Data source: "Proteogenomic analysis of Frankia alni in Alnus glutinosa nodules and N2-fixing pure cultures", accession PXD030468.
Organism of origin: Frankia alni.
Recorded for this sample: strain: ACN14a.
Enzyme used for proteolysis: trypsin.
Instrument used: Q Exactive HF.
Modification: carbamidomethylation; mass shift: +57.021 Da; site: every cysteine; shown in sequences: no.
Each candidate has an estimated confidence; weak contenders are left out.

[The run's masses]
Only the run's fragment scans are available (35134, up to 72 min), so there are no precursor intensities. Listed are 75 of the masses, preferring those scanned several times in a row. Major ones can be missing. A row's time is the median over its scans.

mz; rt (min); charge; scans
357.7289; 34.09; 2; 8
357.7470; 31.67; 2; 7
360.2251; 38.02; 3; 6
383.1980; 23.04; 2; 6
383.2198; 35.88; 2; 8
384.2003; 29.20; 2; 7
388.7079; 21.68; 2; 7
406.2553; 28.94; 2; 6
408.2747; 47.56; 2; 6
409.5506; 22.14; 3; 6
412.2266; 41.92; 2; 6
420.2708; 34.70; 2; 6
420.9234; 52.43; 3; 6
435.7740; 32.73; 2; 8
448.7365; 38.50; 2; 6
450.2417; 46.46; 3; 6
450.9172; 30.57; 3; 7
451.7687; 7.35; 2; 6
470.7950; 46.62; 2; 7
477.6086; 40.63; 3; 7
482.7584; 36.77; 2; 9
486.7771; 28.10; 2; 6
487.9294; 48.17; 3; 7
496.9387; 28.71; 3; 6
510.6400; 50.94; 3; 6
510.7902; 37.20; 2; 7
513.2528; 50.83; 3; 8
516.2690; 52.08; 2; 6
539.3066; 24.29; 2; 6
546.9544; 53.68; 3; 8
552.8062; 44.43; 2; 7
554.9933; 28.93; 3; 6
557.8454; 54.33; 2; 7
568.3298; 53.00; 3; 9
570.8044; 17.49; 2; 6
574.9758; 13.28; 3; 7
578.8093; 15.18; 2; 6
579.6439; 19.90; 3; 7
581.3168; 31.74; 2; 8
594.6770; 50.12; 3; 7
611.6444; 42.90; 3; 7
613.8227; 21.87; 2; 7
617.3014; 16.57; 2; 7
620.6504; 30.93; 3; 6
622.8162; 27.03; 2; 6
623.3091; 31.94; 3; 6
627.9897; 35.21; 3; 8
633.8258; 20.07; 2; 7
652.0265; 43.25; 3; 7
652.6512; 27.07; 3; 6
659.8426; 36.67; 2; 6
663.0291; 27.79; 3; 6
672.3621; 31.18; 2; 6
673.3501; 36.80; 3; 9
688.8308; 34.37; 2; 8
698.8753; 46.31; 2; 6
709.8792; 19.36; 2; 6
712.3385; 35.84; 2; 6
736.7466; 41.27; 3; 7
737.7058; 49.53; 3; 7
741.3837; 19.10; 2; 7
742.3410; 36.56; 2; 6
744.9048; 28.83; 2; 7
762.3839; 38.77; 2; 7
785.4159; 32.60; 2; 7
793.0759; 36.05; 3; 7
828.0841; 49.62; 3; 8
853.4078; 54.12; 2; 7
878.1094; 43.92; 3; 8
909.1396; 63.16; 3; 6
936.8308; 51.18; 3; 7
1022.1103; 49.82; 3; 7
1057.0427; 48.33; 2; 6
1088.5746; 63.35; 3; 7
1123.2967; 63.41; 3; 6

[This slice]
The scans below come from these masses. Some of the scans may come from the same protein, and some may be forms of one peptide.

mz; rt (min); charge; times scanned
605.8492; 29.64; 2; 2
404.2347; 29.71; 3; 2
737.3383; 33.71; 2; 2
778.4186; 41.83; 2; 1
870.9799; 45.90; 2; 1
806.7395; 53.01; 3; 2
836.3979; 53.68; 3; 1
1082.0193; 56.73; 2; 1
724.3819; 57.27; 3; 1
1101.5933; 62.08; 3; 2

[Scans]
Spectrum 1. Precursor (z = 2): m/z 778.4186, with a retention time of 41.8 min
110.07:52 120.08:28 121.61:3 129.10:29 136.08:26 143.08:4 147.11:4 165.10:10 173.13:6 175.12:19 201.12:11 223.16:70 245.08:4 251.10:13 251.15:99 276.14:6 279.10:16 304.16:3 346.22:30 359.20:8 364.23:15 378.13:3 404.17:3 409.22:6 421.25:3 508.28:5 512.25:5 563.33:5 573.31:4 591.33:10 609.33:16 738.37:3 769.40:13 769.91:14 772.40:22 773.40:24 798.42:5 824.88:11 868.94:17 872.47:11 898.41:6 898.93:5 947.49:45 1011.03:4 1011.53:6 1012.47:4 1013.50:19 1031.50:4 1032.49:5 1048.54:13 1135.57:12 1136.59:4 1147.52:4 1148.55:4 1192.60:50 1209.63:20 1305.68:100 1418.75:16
Assignments: 175.12 (y1) | 563.33 (y5) | 947.49 (y9) | 1048.54 (y10) | 1135.57 (y11) | 1192.60 (y12) | 1305.68 (y13) | 1418.75 (y14) | 251.15 (b2) | 364.23 (b3) | 421.25 (b4) | 508.28 (b5) | 609.33 (b6) | 346.22 (b3-H2O) | 591.33 (b6-H2O) | 223.16 (a2) | 769.40 (precursor-H2O 2+) | 276.14 (int(GFA)) | 110.07 (immonium H) | 120.08 (immonium F) | 769.91 (precursor-H2O 2+ isotope)
Ranked matches:
1. HLLGSTPGTEGFALR, near certain
Source protein: Iron-sulfur cluster assembly accessory protein (FRAAL6802, Q0RAW5)

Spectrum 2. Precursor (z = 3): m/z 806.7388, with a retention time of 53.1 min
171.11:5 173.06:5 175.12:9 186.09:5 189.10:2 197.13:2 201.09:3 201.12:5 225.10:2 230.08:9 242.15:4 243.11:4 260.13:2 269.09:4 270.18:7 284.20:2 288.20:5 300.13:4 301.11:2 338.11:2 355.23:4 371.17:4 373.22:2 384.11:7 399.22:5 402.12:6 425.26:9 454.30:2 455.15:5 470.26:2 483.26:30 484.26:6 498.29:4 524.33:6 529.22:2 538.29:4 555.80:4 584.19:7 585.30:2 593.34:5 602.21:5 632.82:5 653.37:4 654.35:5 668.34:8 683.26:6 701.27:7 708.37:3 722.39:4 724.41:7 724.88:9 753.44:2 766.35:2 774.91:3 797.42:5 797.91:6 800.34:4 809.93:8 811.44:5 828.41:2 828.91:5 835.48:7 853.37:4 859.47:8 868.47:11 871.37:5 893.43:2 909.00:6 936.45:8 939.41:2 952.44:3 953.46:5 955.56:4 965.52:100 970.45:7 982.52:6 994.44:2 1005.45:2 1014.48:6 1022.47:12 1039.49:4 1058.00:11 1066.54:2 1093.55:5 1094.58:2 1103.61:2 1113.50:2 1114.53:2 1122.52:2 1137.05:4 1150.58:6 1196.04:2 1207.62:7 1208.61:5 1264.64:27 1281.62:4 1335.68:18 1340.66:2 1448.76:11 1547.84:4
Assignments: 175.12 (y1) | 288.20 (y2) | 425.26 (y3) | 524.33 (y4) | 653.37 (y5) | 724.41 (y6) | 811.44 (y7) | 868.47 (y8) | 965.52 (y9) | 483.26 (y9 2+) | 1093.55 (y10) | 1150.58 (y11) | 1207.62 (y12) | 1264.64 (y13) | 632.82 (y13 2+) | 1335.68 (y14) | 668.34 (y14 2+) | 1448.76 (y15) | 724.88 (y15 2+) | 1547.84 (y16) | 809.93 (y17 2+) | 859.47 (y18 2+) | 909.00 (y19 2+) | 1066.54 (y22 2+) | 173.06 (b2) | 230.08 (b3) | 402.12 (b5) | 602.21 (b7) | 701.27 (b8) | 800.34 (b9) | 871.37 (b10) | 970.45 (b11) | 538.29 (y10-H2O 2+) | 269.09 (b4-H2O) | 384.11 (b5-H2O) | 455.15 (b6-H2O) | 584.19 (b7-H2O) | 683.26 (b8-H2O) | 853.37 (b10-H2O) | 952.44 (b11-H2O) | 171.11 (int(VA)) | 186.09 (int(GQ)) | 201.09 (int(AE)) | 242.15 (int(LAG)) | 243.11 (int(GGQ)) | 270.18 (int(VVA)) | 284.20 (int(AVL)) | 300.13 (int(GGGQ)) | 301.11 (int(GGDA)) | 355.23 (int(AVLA)) | 399.22 (int(AEVV))
Ranked matches:
1. GDGGDAEVVAVLAGGGQPGSAEVHLR, near certain
Source protein: Iron-sulfur cluster assembly accessory protein (FRAAL6802, Q0RAW5)

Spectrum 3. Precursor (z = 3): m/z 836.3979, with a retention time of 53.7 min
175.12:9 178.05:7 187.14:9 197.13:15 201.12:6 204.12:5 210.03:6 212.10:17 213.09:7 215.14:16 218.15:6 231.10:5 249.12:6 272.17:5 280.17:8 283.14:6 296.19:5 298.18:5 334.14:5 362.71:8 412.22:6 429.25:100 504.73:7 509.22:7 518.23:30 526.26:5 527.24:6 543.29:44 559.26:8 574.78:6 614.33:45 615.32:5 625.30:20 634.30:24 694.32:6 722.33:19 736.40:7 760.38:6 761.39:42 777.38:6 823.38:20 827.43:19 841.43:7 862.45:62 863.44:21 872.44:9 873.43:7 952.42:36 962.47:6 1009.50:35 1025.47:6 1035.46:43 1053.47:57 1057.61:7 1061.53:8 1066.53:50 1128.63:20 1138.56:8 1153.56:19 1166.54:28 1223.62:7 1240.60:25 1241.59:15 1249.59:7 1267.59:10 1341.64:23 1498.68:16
Assignments: 218.15 (y2) | 429.25 (y4) | 543.29 (y5) | 614.33 (y6) | 761.39 (y7) | 862.45 (y8) | 1009.50 (y9) | 1066.53 (y10) | 1153.56 (y11) | 1240.60 (y12) | 1341.64 (y13) | 559.26 (b5) | 722.33 (b6) | 823.38 (b7) | 952.42 (b8) | 1053.47 (b9) | 527.24 (b9 2+) | 1166.54 (b10) | 1267.59 (b11) | 634.30 (b11 2+) | 1498.68 (b14) | 201.12 (y2-NH3) | 412.22 (y4-NH3) | 526.26 (y5-NH3) | 1035.46 (b9-H2O) | 518.23 (b9-H2O 2+) | 574.78 (b10-H2O 2+) | 1249.59 (b11-H2O) | 625.30 (b11-H2O 2+) | 1025.47 (a9) | 1138.56 (a10) | 187.14 (int(TL-CO)) | 197.13 (int(TL-H2O)) | 212.10 (int(NP)) | 213.09 (int(TE-H2O)) | 215.14 (int(TL)) | 231.10 (int(TE)) | 249.12 (int(FT)) | 283.14 (int(ANP))
Ranked matches:
1. GMRVDYTETLTSSGFTFANPNAK, near certain
Source protein: Iron-sulfur cluster assembly accessory protein (FRAAL6802, Q0RAW5)

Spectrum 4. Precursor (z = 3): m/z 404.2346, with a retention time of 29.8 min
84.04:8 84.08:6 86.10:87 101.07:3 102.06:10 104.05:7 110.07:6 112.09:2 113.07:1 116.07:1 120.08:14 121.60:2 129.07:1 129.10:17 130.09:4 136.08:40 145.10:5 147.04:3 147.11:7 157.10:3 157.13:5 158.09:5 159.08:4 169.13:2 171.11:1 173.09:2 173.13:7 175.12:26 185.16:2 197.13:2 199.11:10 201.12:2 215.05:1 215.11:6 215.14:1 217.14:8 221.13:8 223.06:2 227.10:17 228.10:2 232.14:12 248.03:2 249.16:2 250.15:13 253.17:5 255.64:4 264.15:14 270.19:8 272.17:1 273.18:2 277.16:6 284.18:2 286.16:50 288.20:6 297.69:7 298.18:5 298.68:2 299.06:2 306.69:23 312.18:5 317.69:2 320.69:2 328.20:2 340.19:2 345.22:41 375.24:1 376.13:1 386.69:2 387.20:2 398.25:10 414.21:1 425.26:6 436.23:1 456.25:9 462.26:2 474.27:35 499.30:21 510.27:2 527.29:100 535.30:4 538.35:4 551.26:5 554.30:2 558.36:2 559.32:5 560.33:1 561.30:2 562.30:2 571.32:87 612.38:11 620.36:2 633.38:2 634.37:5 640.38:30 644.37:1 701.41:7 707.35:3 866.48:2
Assignments: 175.12 (y1) | 232.14 (y2) | 345.22 (y3) | 474.27 (y4) | 571.32 (y5) | 286.16 (y5 2+) | 270.19 (b2) | 398.25 (b3) | 527.29 (b4) | 264.15 (b4 2+) | 640.38 (b5) | 320.69 (b5 2+) | 866.48 (b7) | 158.09 (y1-NH3) | 215.11 (y2-NH3) | 328.20 (y3-NH3) | 456.25 (y4-H2O) | 554.30 (y5-NH3) | 277.16 (y5-H2O 2+) | 253.17 (b2-NH3) | 510.27 (b4-NH3) | 255.64 (b4-NH3 2+) | 312.18 (b5-NH3 2+) | 499.30 (a4) | 612.38 (a5) | 171.11 (int(IG)) | 199.11 (int(PE-CO)) | 227.10 (int(PE)) | 340.19 (int(ELP)) | 414.21 (int(RQE)) | 84.04 (immonium E-H2O) | 86.10 (immonium L/I) | 101.07 (immonium Q) | 102.06 (immonium E) | 112.09 (immonium R-NH3)
Ranked matches:
1. LRQELPEIGR, near certain
Source protein: Iron-sulfur cluster assembly accessory protein (FRAAL6802, Q0RAW5)

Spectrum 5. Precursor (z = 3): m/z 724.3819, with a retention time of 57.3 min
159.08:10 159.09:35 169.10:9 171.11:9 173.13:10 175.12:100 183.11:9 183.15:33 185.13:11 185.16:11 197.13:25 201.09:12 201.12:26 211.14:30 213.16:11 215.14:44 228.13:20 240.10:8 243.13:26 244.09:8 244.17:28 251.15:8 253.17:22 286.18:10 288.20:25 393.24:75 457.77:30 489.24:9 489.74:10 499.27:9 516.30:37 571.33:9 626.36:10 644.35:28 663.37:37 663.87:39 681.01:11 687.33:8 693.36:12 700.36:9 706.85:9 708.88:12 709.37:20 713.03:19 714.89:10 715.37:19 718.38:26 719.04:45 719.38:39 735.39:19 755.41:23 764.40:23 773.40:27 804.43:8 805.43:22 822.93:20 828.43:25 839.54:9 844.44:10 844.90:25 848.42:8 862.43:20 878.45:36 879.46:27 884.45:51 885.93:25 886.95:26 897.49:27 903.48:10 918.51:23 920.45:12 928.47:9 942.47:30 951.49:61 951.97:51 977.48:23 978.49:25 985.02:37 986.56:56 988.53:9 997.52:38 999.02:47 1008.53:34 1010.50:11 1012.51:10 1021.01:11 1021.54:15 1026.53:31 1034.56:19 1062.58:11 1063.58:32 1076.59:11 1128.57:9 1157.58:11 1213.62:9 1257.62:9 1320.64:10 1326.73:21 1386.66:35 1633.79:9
Assignments: 175.12 (y1) | 288.20 (y2) | 516.30 (y4) | 393.24 (y6 2+) | 457.77 (y7 2+) | 644.35 (y10 2+) | 708.88 (y11 2+) | 773.40 (y12 2+) | 822.93 (y13 2+) | 886.95 (y14 2+) | 951.49 (y15 2+) | 626.36 (b5) | 755.41 (b6) | 884.45 (b7) | 997.52 (b8) | 499.27 (b8 2+) | 1128.57 (b9) | 1257.62 (b10) | 1386.66 (b11) | 828.43 (b13 2+) | 942.47 (b15 2+) | 999.02 (b16 2+) | 897.49 (y7-NH3) | 1026.53 (y8-NH3) | 1157.58 (y9-NH3) | 700.36 (y11-NH3 2+) | 878.45 (y14-NH3 2+) | 1021.01 (y16-NH3 2+) | 253.17 (b2-NH3) | 718.38 (precursor-H2O 3+) | 215.14 (int(EI-CO)) | 228.13 (int(QV)) | 243.13 (int(EI))
Ranked matches:
1. LREQVEEIMEEIRPMLR, near certain
Source protein: Iron-sulfur cluster assembly accessory protein (FRAAL6802, Q0RAW5)

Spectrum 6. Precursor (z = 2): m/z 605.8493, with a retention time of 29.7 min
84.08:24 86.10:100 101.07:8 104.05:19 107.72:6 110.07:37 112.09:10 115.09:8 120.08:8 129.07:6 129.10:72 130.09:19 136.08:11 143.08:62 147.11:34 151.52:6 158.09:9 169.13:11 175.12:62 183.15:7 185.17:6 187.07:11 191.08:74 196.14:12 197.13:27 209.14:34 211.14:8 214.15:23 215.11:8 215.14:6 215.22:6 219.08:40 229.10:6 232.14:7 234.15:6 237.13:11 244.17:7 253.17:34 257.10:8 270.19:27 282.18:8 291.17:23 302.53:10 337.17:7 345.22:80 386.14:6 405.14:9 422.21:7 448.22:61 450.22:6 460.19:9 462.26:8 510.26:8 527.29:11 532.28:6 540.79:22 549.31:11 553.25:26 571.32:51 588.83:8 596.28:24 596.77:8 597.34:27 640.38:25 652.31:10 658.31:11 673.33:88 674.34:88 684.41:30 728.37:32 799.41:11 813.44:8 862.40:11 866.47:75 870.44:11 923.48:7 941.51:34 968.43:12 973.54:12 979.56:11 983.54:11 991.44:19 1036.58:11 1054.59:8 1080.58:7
Same neutral mass as scan 4, at another charge and at about the same time. Recurring here: scan 4's b2, b4, b5, b7, y1, y2, y3 and y5.
Assignments: 175.12 (y1) | 232.14 (y2) | 345.22 (y3) | 571.32 (y5) | 684.41 (y6) | 813.44 (y7) | 941.51 (y8) | 549.31 (y9 2+) | 270.19 (b2) | 527.29 (b4) | 640.38 (b5) | 866.47 (b7) | 979.56 (b8) | 1036.58 (b9) | 158.09 (y1-NH3) | 215.11 (y2-NH3) | 923.48 (y8-H2O) | 462.26 (y8-H2O 2+) | 1080.58 (y9-NH3) | 540.79 (y9-NH3 2+) | 253.17 (b2-NH3) | 510.26 (b4-NH3) | 597.34 (precursor-NH3 2+) | 86.10 (immonium L/I) | 101.07 (immonium Q) | 112.09 (immonium R-NH3)
Ranked matches:
1. LRQELPEIGR, near certain
Source protein: Iron-sulfur cluster assembly accessory protein (FRAAL6802, Q0RAW5)

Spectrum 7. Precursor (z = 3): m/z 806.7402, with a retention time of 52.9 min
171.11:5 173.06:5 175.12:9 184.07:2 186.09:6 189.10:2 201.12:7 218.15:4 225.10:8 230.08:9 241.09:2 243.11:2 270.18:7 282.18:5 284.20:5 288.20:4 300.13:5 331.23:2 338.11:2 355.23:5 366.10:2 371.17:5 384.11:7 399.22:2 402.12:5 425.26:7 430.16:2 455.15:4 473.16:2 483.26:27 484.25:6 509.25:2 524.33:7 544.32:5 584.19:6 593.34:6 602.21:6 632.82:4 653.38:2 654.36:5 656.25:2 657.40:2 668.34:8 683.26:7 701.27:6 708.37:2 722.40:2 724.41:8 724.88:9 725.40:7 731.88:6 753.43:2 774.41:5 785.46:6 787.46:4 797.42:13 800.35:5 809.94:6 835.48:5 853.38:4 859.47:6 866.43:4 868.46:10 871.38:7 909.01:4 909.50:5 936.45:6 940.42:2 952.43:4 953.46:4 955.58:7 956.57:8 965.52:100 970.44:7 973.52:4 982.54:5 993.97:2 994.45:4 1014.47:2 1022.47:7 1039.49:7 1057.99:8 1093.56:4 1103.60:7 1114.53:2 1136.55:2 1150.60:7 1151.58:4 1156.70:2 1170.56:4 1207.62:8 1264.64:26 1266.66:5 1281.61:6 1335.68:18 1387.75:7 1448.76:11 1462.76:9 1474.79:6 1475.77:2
Same precursor as scan 2 and at about the same time. The peaks in common include scan 2's y13 2+, y14, y14 2+, y15, y15 2+, y17 2+, y18 2+ and y19 2+.
Assignments: 175.12 (y1) | 288.20 (y2) | 425.26 (y3) | 524.33 (y4) | 653.38 (y5) | 724.41 (y6) | 868.46 (y8) | 965.52 (y9) | 483.26 (y9 2+) | 1093.56 (y10) | 1150.60 (y11) | 1207.62 (y12) | 1264.64 (y13) | 632.82 (y13 2+) | 1335.68 (y14) | 668.34 (y14 2+) | 1448.76 (y15) | 724.88 (y15 2+) | 774.41 (y16 2+) | 809.94 (y17 2+) | 859.47 (y18 2+) | 909.01 (y19 2+) | 973.52 (y20 2+) | 173.06 (b2) | 230.08 (b3) | 402.12 (b5) | 473.16 (b6) | 602.21 (b7) | 701.27 (b8) | 800.35 (b9) | 871.38 (b10) | 970.44 (b11) | 384.11 (b5-H2O) | 455.15 (b6-H2O) | 584.19 (b7-H2O) | 683.26 (b8-H2O) | 853.38 (b10-H2O) | 952.43 (b11-H2O) | 1136.55 (b13-H2O) | 171.11 (int(VA)) | 186.09 (int(GQ)) | 243.11 (int(GGQ)) | 270.18 (int(VVA)) | 284.20 (int(AVL)) | 300.13 (int(GGGQ)) | 355.23 (int(AVLA)) | 399.22 (int(AEVV)) | 909.50 (y19 2+ isotope)
Ranked matches:
1. GDGGDAEVVAVLAGGGQPGSAEVHLR, near certain
Source protein: Iron-sulfur cluster assembly accessory protein (FRAAL6802, Q0RAW5)

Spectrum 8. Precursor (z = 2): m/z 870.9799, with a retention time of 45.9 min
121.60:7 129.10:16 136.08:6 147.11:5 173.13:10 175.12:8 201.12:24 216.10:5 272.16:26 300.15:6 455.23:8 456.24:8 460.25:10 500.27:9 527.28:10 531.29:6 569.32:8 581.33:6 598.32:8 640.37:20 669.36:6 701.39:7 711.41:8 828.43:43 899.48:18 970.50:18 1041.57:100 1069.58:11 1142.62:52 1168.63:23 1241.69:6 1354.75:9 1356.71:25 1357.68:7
Assignments: 175.12 (y1) | 460.25 (y4) | 531.29 (y5) | 1041.57 (y11) | 1142.62 (y12) | 1241.69 (y13) | 1356.71 (y14) | 201.12 (b2) | 272.16 (b3) | 500.27 (b5) | 581.33 (b6-H2O) | 173.13 (a2) | 300.15 (int(ALD))
Ranked matches:
1. TVALDVTPTAAAVAPTSR, near certain
Source protein: Antifreeze glycopeptide AFGP polyprotein (FRAAL2292, Q0RNE8)

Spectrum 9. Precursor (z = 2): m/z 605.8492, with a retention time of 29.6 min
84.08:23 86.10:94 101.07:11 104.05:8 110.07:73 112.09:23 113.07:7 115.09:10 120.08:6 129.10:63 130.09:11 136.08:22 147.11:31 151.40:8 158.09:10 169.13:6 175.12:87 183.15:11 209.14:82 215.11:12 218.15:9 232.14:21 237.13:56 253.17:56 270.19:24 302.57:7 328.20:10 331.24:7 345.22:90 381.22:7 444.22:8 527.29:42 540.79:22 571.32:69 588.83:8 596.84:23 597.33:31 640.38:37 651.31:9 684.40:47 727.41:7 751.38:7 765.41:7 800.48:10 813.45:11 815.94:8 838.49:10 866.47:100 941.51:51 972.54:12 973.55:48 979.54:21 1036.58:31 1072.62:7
Same precursor as scan 6 and at about the same time. Recurring here: scan 6's b9, y1, y2, y3, y5, y6, y7 and y8.
Assignments: 175.12 (y1) | 232.14 (y2) | 345.22 (y3) | 571.32 (y5) | 684.40 (y6) | 813.45 (y7) | 941.51 (y8) | 270.19 (b2) | 527.29 (b4) | 640.38 (b5) | 866.47 (b7) | 1036.58 (b9) | 158.09 (y1-NH3) | 215.11 (y2-NH3) | 328.20 (y3-NH3) | 540.79 (y9-NH3 2+) | 253.17 (b2-NH3) | 381.22 (b3-NH3) | 596.84 (precursor-H2O 2+) | 597.33 (precursor-NH3 2+) | 86.10 (immonium L/I) | 101.07 (immonium Q) | 112.09 (immonium R-NH3)
Ranked matches:
1. LRQELPEIGR, near certain
Source protein: Iron-sulfur cluster assembly accessory protein (FRAAL6802, Q0RAW5)

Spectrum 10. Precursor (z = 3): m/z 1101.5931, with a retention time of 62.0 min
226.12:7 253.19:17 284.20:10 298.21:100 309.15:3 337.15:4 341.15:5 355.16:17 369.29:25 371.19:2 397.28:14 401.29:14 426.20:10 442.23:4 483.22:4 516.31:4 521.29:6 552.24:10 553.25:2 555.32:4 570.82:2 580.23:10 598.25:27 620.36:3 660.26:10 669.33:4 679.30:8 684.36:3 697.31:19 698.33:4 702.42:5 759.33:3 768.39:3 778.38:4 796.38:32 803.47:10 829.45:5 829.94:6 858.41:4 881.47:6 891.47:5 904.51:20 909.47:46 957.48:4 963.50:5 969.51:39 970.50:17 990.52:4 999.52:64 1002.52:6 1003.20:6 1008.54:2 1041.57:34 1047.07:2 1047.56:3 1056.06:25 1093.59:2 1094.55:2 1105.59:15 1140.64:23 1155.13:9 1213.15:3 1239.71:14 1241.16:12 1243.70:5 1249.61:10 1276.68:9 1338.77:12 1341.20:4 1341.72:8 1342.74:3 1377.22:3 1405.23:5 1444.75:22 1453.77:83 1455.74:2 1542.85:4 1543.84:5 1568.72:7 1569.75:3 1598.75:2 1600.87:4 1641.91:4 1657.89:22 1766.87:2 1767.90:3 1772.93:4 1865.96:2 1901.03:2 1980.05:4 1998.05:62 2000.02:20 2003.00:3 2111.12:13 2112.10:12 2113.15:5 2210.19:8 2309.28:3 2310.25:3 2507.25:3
Assignments: 401.29 (y3) | 516.31 (y4) | 702.42 (y6) | 803.47 (y7) | 904.51 (y8) | 1041.57 (y9) | 521.29 (y9 2+) | 1140.64 (y10) | 570.82 (y10 2+) | 1239.71 (y11) | 620.36 (y11 2+) | 1338.77 (y12) | 1600.87 (y14) | 1657.89 (y15) | 829.45 (y15 2+) | 1772.93 (y16) | 1998.05 (y18) | 999.52 (y18 2+) | 2111.12 (y19) | 1056.06 (y19 2+) | 2210.19 (y20) | 1105.59 (y20 2+) | 2309.28 (y21) | 1155.13 (y21 2+) | 1241.16 (y23 2+) | 1276.68 (y24 2+) | 1341.20 (y25 2+) | 1405.23 (y27 2+) | 1453.77 (y28 2+) | 298.21 (b3) | 397.28 (b4) | 1093.59 (b12) | 1980.05 (y18-H2O) | 990.52 (y18-H2O 2+) | 1047.07 (y19-H2O 2+) | 1047.56 (y19-NH3 2+) | 1444.75 (y28-H2O 2+) | 369.29 (a4) | 226.12 (int(PQ)) | 284.20 (int(ALV)) | 341.15 (int(PQD)) | 355.16 (int(PGAE)) | 371.19 (int(GDVV)) | 426.20 (int(PGAEA)) | 483.22 (int(PGAEAG)) | 660.26 (int(PQDGFD))
Ranked matches:
1. LALVPGAEAGDVVLPQDGFDVVVHTTSVDLLR, near certain
Source protein: Iron-sulfur cluster assembly accessory protein (FRAAL6802, Q0RAW5)

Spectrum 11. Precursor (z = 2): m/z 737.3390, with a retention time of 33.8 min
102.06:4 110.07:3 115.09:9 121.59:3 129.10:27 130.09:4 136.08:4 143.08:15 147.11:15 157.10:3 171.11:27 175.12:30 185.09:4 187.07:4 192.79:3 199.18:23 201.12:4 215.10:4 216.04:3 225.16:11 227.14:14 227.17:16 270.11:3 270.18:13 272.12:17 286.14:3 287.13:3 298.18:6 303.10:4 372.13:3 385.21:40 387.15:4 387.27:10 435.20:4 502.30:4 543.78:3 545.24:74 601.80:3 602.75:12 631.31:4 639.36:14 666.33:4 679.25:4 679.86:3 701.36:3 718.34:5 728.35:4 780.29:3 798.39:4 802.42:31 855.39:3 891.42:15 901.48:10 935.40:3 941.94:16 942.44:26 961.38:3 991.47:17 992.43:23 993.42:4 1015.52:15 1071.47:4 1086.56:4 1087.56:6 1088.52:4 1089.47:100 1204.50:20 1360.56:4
Assignments: 147.11 (y1) | 631.31 (y5) | 718.34 (y6) | 935.40 (y8) | 1089.47 (y10) | 545.24 (y10 2+) | 1204.50 (y11) | 602.75 (y11 2+) | 171.11 (b2) | 270.18 (b3) | 385.21 (b4) | 129.10 (y1-H2O) | 130.09 (y1-NH3) | 1071.47 (y10-H2O) | 157.10 (int(GV)) | 215.10 (int(VD)) | 270.11 (int(DPG)) | 272.12 (int(GVD)) | 136.08 (immonium Y)
Ranked matches:
1. IGVDPGGCSGYTYK, near certain
Source protein: Iron-sulfur cluster assembly accessory protein (FRAAL6802, Q0RAW5)

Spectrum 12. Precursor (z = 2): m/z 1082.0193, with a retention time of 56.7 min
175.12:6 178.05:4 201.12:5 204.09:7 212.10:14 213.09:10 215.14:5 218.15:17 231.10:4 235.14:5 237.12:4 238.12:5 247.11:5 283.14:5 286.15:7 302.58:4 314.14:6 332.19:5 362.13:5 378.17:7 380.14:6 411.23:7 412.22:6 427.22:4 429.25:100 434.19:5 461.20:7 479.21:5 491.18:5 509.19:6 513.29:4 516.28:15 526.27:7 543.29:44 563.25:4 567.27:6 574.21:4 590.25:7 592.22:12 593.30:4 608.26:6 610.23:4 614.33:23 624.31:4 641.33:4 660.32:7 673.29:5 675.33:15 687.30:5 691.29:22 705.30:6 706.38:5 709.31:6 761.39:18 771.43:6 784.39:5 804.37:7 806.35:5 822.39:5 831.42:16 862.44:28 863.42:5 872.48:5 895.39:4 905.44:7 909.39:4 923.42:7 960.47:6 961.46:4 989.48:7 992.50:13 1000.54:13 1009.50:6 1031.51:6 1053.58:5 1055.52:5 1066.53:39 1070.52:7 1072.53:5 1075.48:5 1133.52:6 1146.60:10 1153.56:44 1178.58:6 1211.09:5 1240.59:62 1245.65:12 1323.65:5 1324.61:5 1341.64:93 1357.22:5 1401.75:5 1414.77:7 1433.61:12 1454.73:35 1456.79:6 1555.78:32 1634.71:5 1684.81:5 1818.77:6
Compared with scan 3, the neutral mass is about 344.15 Da lighter. Recurring here: that scan's y6, y7, y8, y9, y10, y11, y12 and y13. Moved by the same mass: that scan's b9 to 709.31 (b6 here), b10 to 822.39 (b7 here).
Assignments: 218.15 (y2) | 332.19 (y3) | 429.25 (y4) | 543.29 (y5) | 614.33 (y6) | 761.39 (y7) | 862.44 (y8) | 1009.50 (y9) | 1066.53 (y10) | 1153.56 (y11) | 1240.59 (y12) | 1341.64 (y13) | 1454.73 (y14) | 1555.78 (y15) | 1684.81 (y16) | 378.17 (b3) | 479.21 (b4) | 608.26 (b5) | 709.31 (b6) | 822.39 (b7) | 923.42 (b8) | 201.12 (y2-NH3) | 411.23 (y4-H2O) | 412.22 (y4-NH3) | 526.27 (y5-NH3) | 1324.61 (y13-NH3) | 461.20 (b4-H2O) | 590.25 (b5-H2O) | 691.29 (b6-H2O) | 804.37 (b7-H2O) | 212.10 (int(NP)) | 213.09 (int(TE-H2O)) | 215.14 (int(TL)) | 231.10 (int(TE)) | 283.14 (int(ANP)) | 362.13 (int(DYT-H2O)) | 380.14 (int(DYT)) | 509.19 (int(DYTE))
Ranked matches:
1. VDYTETLTSSGFTFANPNAK, near certain
Source protein: Iron-sulfur cluster assembly accessory protein (FRAAL6802, Q0RAW5)

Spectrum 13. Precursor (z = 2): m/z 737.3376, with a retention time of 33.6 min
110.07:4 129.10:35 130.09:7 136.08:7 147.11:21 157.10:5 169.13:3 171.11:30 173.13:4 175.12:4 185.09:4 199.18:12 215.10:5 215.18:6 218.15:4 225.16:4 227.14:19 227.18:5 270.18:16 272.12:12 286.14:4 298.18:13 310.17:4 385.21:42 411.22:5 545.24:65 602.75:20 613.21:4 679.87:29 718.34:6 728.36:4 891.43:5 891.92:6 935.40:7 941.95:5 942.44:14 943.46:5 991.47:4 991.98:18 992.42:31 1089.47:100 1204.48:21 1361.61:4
Same precursor as scan 11 and at about the same time. The peaks in common include scan 11's b4, y1, y6, y8, y10, y10 2+, y11 and y11 2+.
Assignments: 147.11 (y1) | 310.17 (y2) | 411.22 (y3) | 718.34 (y6) | 935.40 (y8) | 992.42 (y9) | 1089.47 (y10) | 545.24 (y10 2+) | 1204.48 (y11) | 602.75 (y11 2+) | 171.11 (b2) | 270.18 (b3) | 385.21 (b4) | 129.10 (y1-H2O) | 130.09 (y1-NH3) | 157.10 (int(GV)) | 215.10 (int(VD)) | 272.12 (int(GVD)) | 136.08 (immonium Y)
Ranked matches:
1. IGVDPGGCSGYTYK, near certain
Source protein: Iron-sulfur cluster assembly accessory protein (FRAAL6802, Q0RAW5)

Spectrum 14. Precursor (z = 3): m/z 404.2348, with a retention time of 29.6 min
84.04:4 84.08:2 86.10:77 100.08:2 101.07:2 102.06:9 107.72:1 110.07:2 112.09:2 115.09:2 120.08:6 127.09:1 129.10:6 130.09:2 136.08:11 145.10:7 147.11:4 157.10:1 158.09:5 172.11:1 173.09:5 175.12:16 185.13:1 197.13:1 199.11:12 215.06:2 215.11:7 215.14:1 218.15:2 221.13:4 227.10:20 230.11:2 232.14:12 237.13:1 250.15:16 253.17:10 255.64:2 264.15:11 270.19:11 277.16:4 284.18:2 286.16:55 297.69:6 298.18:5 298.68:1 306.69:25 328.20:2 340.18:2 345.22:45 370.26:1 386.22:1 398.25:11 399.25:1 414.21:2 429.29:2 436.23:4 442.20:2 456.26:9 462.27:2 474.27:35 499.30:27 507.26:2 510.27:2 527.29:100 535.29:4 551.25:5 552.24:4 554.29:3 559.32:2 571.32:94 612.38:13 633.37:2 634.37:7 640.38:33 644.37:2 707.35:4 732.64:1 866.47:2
The same precursor as scan 4 and at about the same time. Recurring here: scan 4's b5, b7, y1, y2, y3, y4, y5 and y5 2+.
Assignments: 175.12 (y1) | 232.14 (y2) | 345.22 (y3) | 474.27 (y4) | 571.32 (y5) | 286.16 (y5 2+) | 270.19 (b2) | 398.25 (b3) | 527.29 (b4) | 264.15 (b4 2+) | 640.38 (b5) | 866.47 (b7) | 158.09 (y1-NH3) | 215.11 (y2-NH3) | 328.20 (y3-NH3) | 456.26 (y4-H2O) | 554.29 (y5-NH3) | 277.16 (y5-H2O 2+) | 253.17 (b2-NH3) | 127.09 (b2-NH3 2+) | 510.27 (b4-NH3) | 255.64 (b4-NH3 2+) | 370.26 (a3) | 499.30 (a4) | 612.38 (a5) | 199.11 (int(PE-CO)) | 227.10 (int(PE)) | 340.18 (int(ELP)) | 414.21 (int(RQE)) | 84.04 (immonium E-H2O) | 86.10 (immonium L/I) | 101.07 (immonium Q) | 102.06 (immonium E) | 112.09 (immonium R-NH3)
Ranked matches:
1. LRQELPEIGR, near certain
Source protein: Iron-sulfur cluster assembly accessory protein (FRAAL6802, Q0RAW5)

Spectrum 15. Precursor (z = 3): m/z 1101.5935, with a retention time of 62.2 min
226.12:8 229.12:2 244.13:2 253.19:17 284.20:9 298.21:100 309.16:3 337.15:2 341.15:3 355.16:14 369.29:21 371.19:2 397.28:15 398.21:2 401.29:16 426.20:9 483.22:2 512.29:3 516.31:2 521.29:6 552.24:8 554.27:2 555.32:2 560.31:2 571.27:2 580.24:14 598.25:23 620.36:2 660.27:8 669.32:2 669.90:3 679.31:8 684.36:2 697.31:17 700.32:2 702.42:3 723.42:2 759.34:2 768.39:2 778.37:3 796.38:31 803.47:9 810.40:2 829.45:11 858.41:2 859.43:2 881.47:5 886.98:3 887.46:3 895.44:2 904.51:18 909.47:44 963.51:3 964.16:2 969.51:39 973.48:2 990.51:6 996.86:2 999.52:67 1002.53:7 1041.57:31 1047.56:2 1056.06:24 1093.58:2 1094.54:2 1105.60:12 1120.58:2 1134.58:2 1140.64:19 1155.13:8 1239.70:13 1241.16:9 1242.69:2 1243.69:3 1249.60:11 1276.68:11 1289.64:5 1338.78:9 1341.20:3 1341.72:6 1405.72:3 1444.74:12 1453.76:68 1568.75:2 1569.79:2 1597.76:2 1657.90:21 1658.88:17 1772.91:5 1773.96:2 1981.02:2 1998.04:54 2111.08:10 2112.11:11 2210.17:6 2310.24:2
The same precursor as scan 10 and at about the same time. The peaks in common include scan 10's y19 2+, y20, y20 2+, y21 2+, y23 2+, y24 2+, y25 2+ and y28 2+.
Assignments: 401.29 (y3) | 516.31 (y4) | 702.42 (y6) | 803.47 (y7) | 904.51 (y8) | 1041.57 (y9) | 521.29 (y9 2+) | 1140.64 (y10) | 1239.70 (y11) | 620.36 (y11 2+) | 1338.78 (y12) | 669.90 (y12 2+) | 1657.90 (y15) | 829.45 (y15 2+) | 1772.91 (y16) | 886.98 (y16 2+) | 1998.04 (y18) | 999.52 (y18 2+) | 1056.06 (y19 2+) | 2210.17 (y20) | 1105.60 (y20 2+) | 1155.13 (y21 2+) | 1241.16 (y23 2+) | 1276.68 (y24 2+) | 1341.20 (y25 2+) | 1453.76 (y28 2+) | 1002.53 (y29 3+) | 298.21 (b3) | 397.28 (b4) | 1093.58 (b12) | 512.29 (y9-H2O 2+) | 1981.02 (y18-NH3) | 990.51 (y18-H2O 2+) | 1047.56 (y19-NH3 2+) | 1444.74 (y28-H2O 2+) | 369.29 (a4) | 226.12 (int(PQ)) | 284.20 (int(ALV)) | 341.15 (int(PQD)) | 355.16 (int(PGAE)) | 371.19 (int(GDVV)) | 426.20 (int(PGAEA)) | 483.22 (int(PGAEAG)) | 660.27 (int(PQDGFD))
Ranked matches:
1. LALVPGAEAGDVVLPQDGFDVVVHTTSVDLLR, near certain
Source protein: Iron-sulfur cluster assembly accessory protein (FRAAL6802, Q0RAW5)

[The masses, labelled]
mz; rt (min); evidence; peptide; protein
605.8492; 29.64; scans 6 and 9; LRQELPEIGR; Iron-sulfur cluster assembly accessory protein (Q0RAW5)
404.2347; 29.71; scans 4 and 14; LRQELPEIGR; Iron-sulfur cluster assembly accessory protein (Q0RAW5)
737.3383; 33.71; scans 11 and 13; IGVDPGGCSGYTYK; Iron-sulfur cluster assembly accessory protein (Q0RAW5)
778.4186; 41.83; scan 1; HLLGSTPGTEGFALR; Iron-sulfur cluster assembly accessory protein (Q0RAW5)
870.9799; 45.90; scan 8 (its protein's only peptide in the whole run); TVALDVTPTAAAVAPTSR; Antifreeze glycopeptide AFGP polyprotein (Q0RNE8) (rests on one peptide)
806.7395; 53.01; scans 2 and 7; GDGGDAEVVAVLAGGGQPGSAEVHLR; Iron-sulfur cluster assembly accessory protein (Q0RAW5)
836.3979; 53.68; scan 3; GMRVDYTETLTSSGFTFANPNAK; Iron-sulfur cluster assembly accessory protein (Q0RAW5)
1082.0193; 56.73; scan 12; VDYTETLTSSGFTFANPNAK; Iron-sulfur cluster assembly accessory protein (Q0RAW5)
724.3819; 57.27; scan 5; LREQVEEIMEEIRPMLR; Iron-sulfur cluster assembly accessory protein (Q0RAW5)
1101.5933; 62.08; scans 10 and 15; LALVPGAEAGDVVLPQDGFDVVVHTTSVDLLR; Iron-sulfur cluster assembly accessory protein (Q0RAW5)

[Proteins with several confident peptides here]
- Scans 1, 2, 3, 4, 5, 6, 7, 9, 10, 11, 12, 13, 14 and 15: 8 peptides of Iron-sulfur cluster assembly accessory protein (FRAAL6802, Q0RAW5). These scans cover residues 6-89, 113-155 and 178-187 of its 192 residues.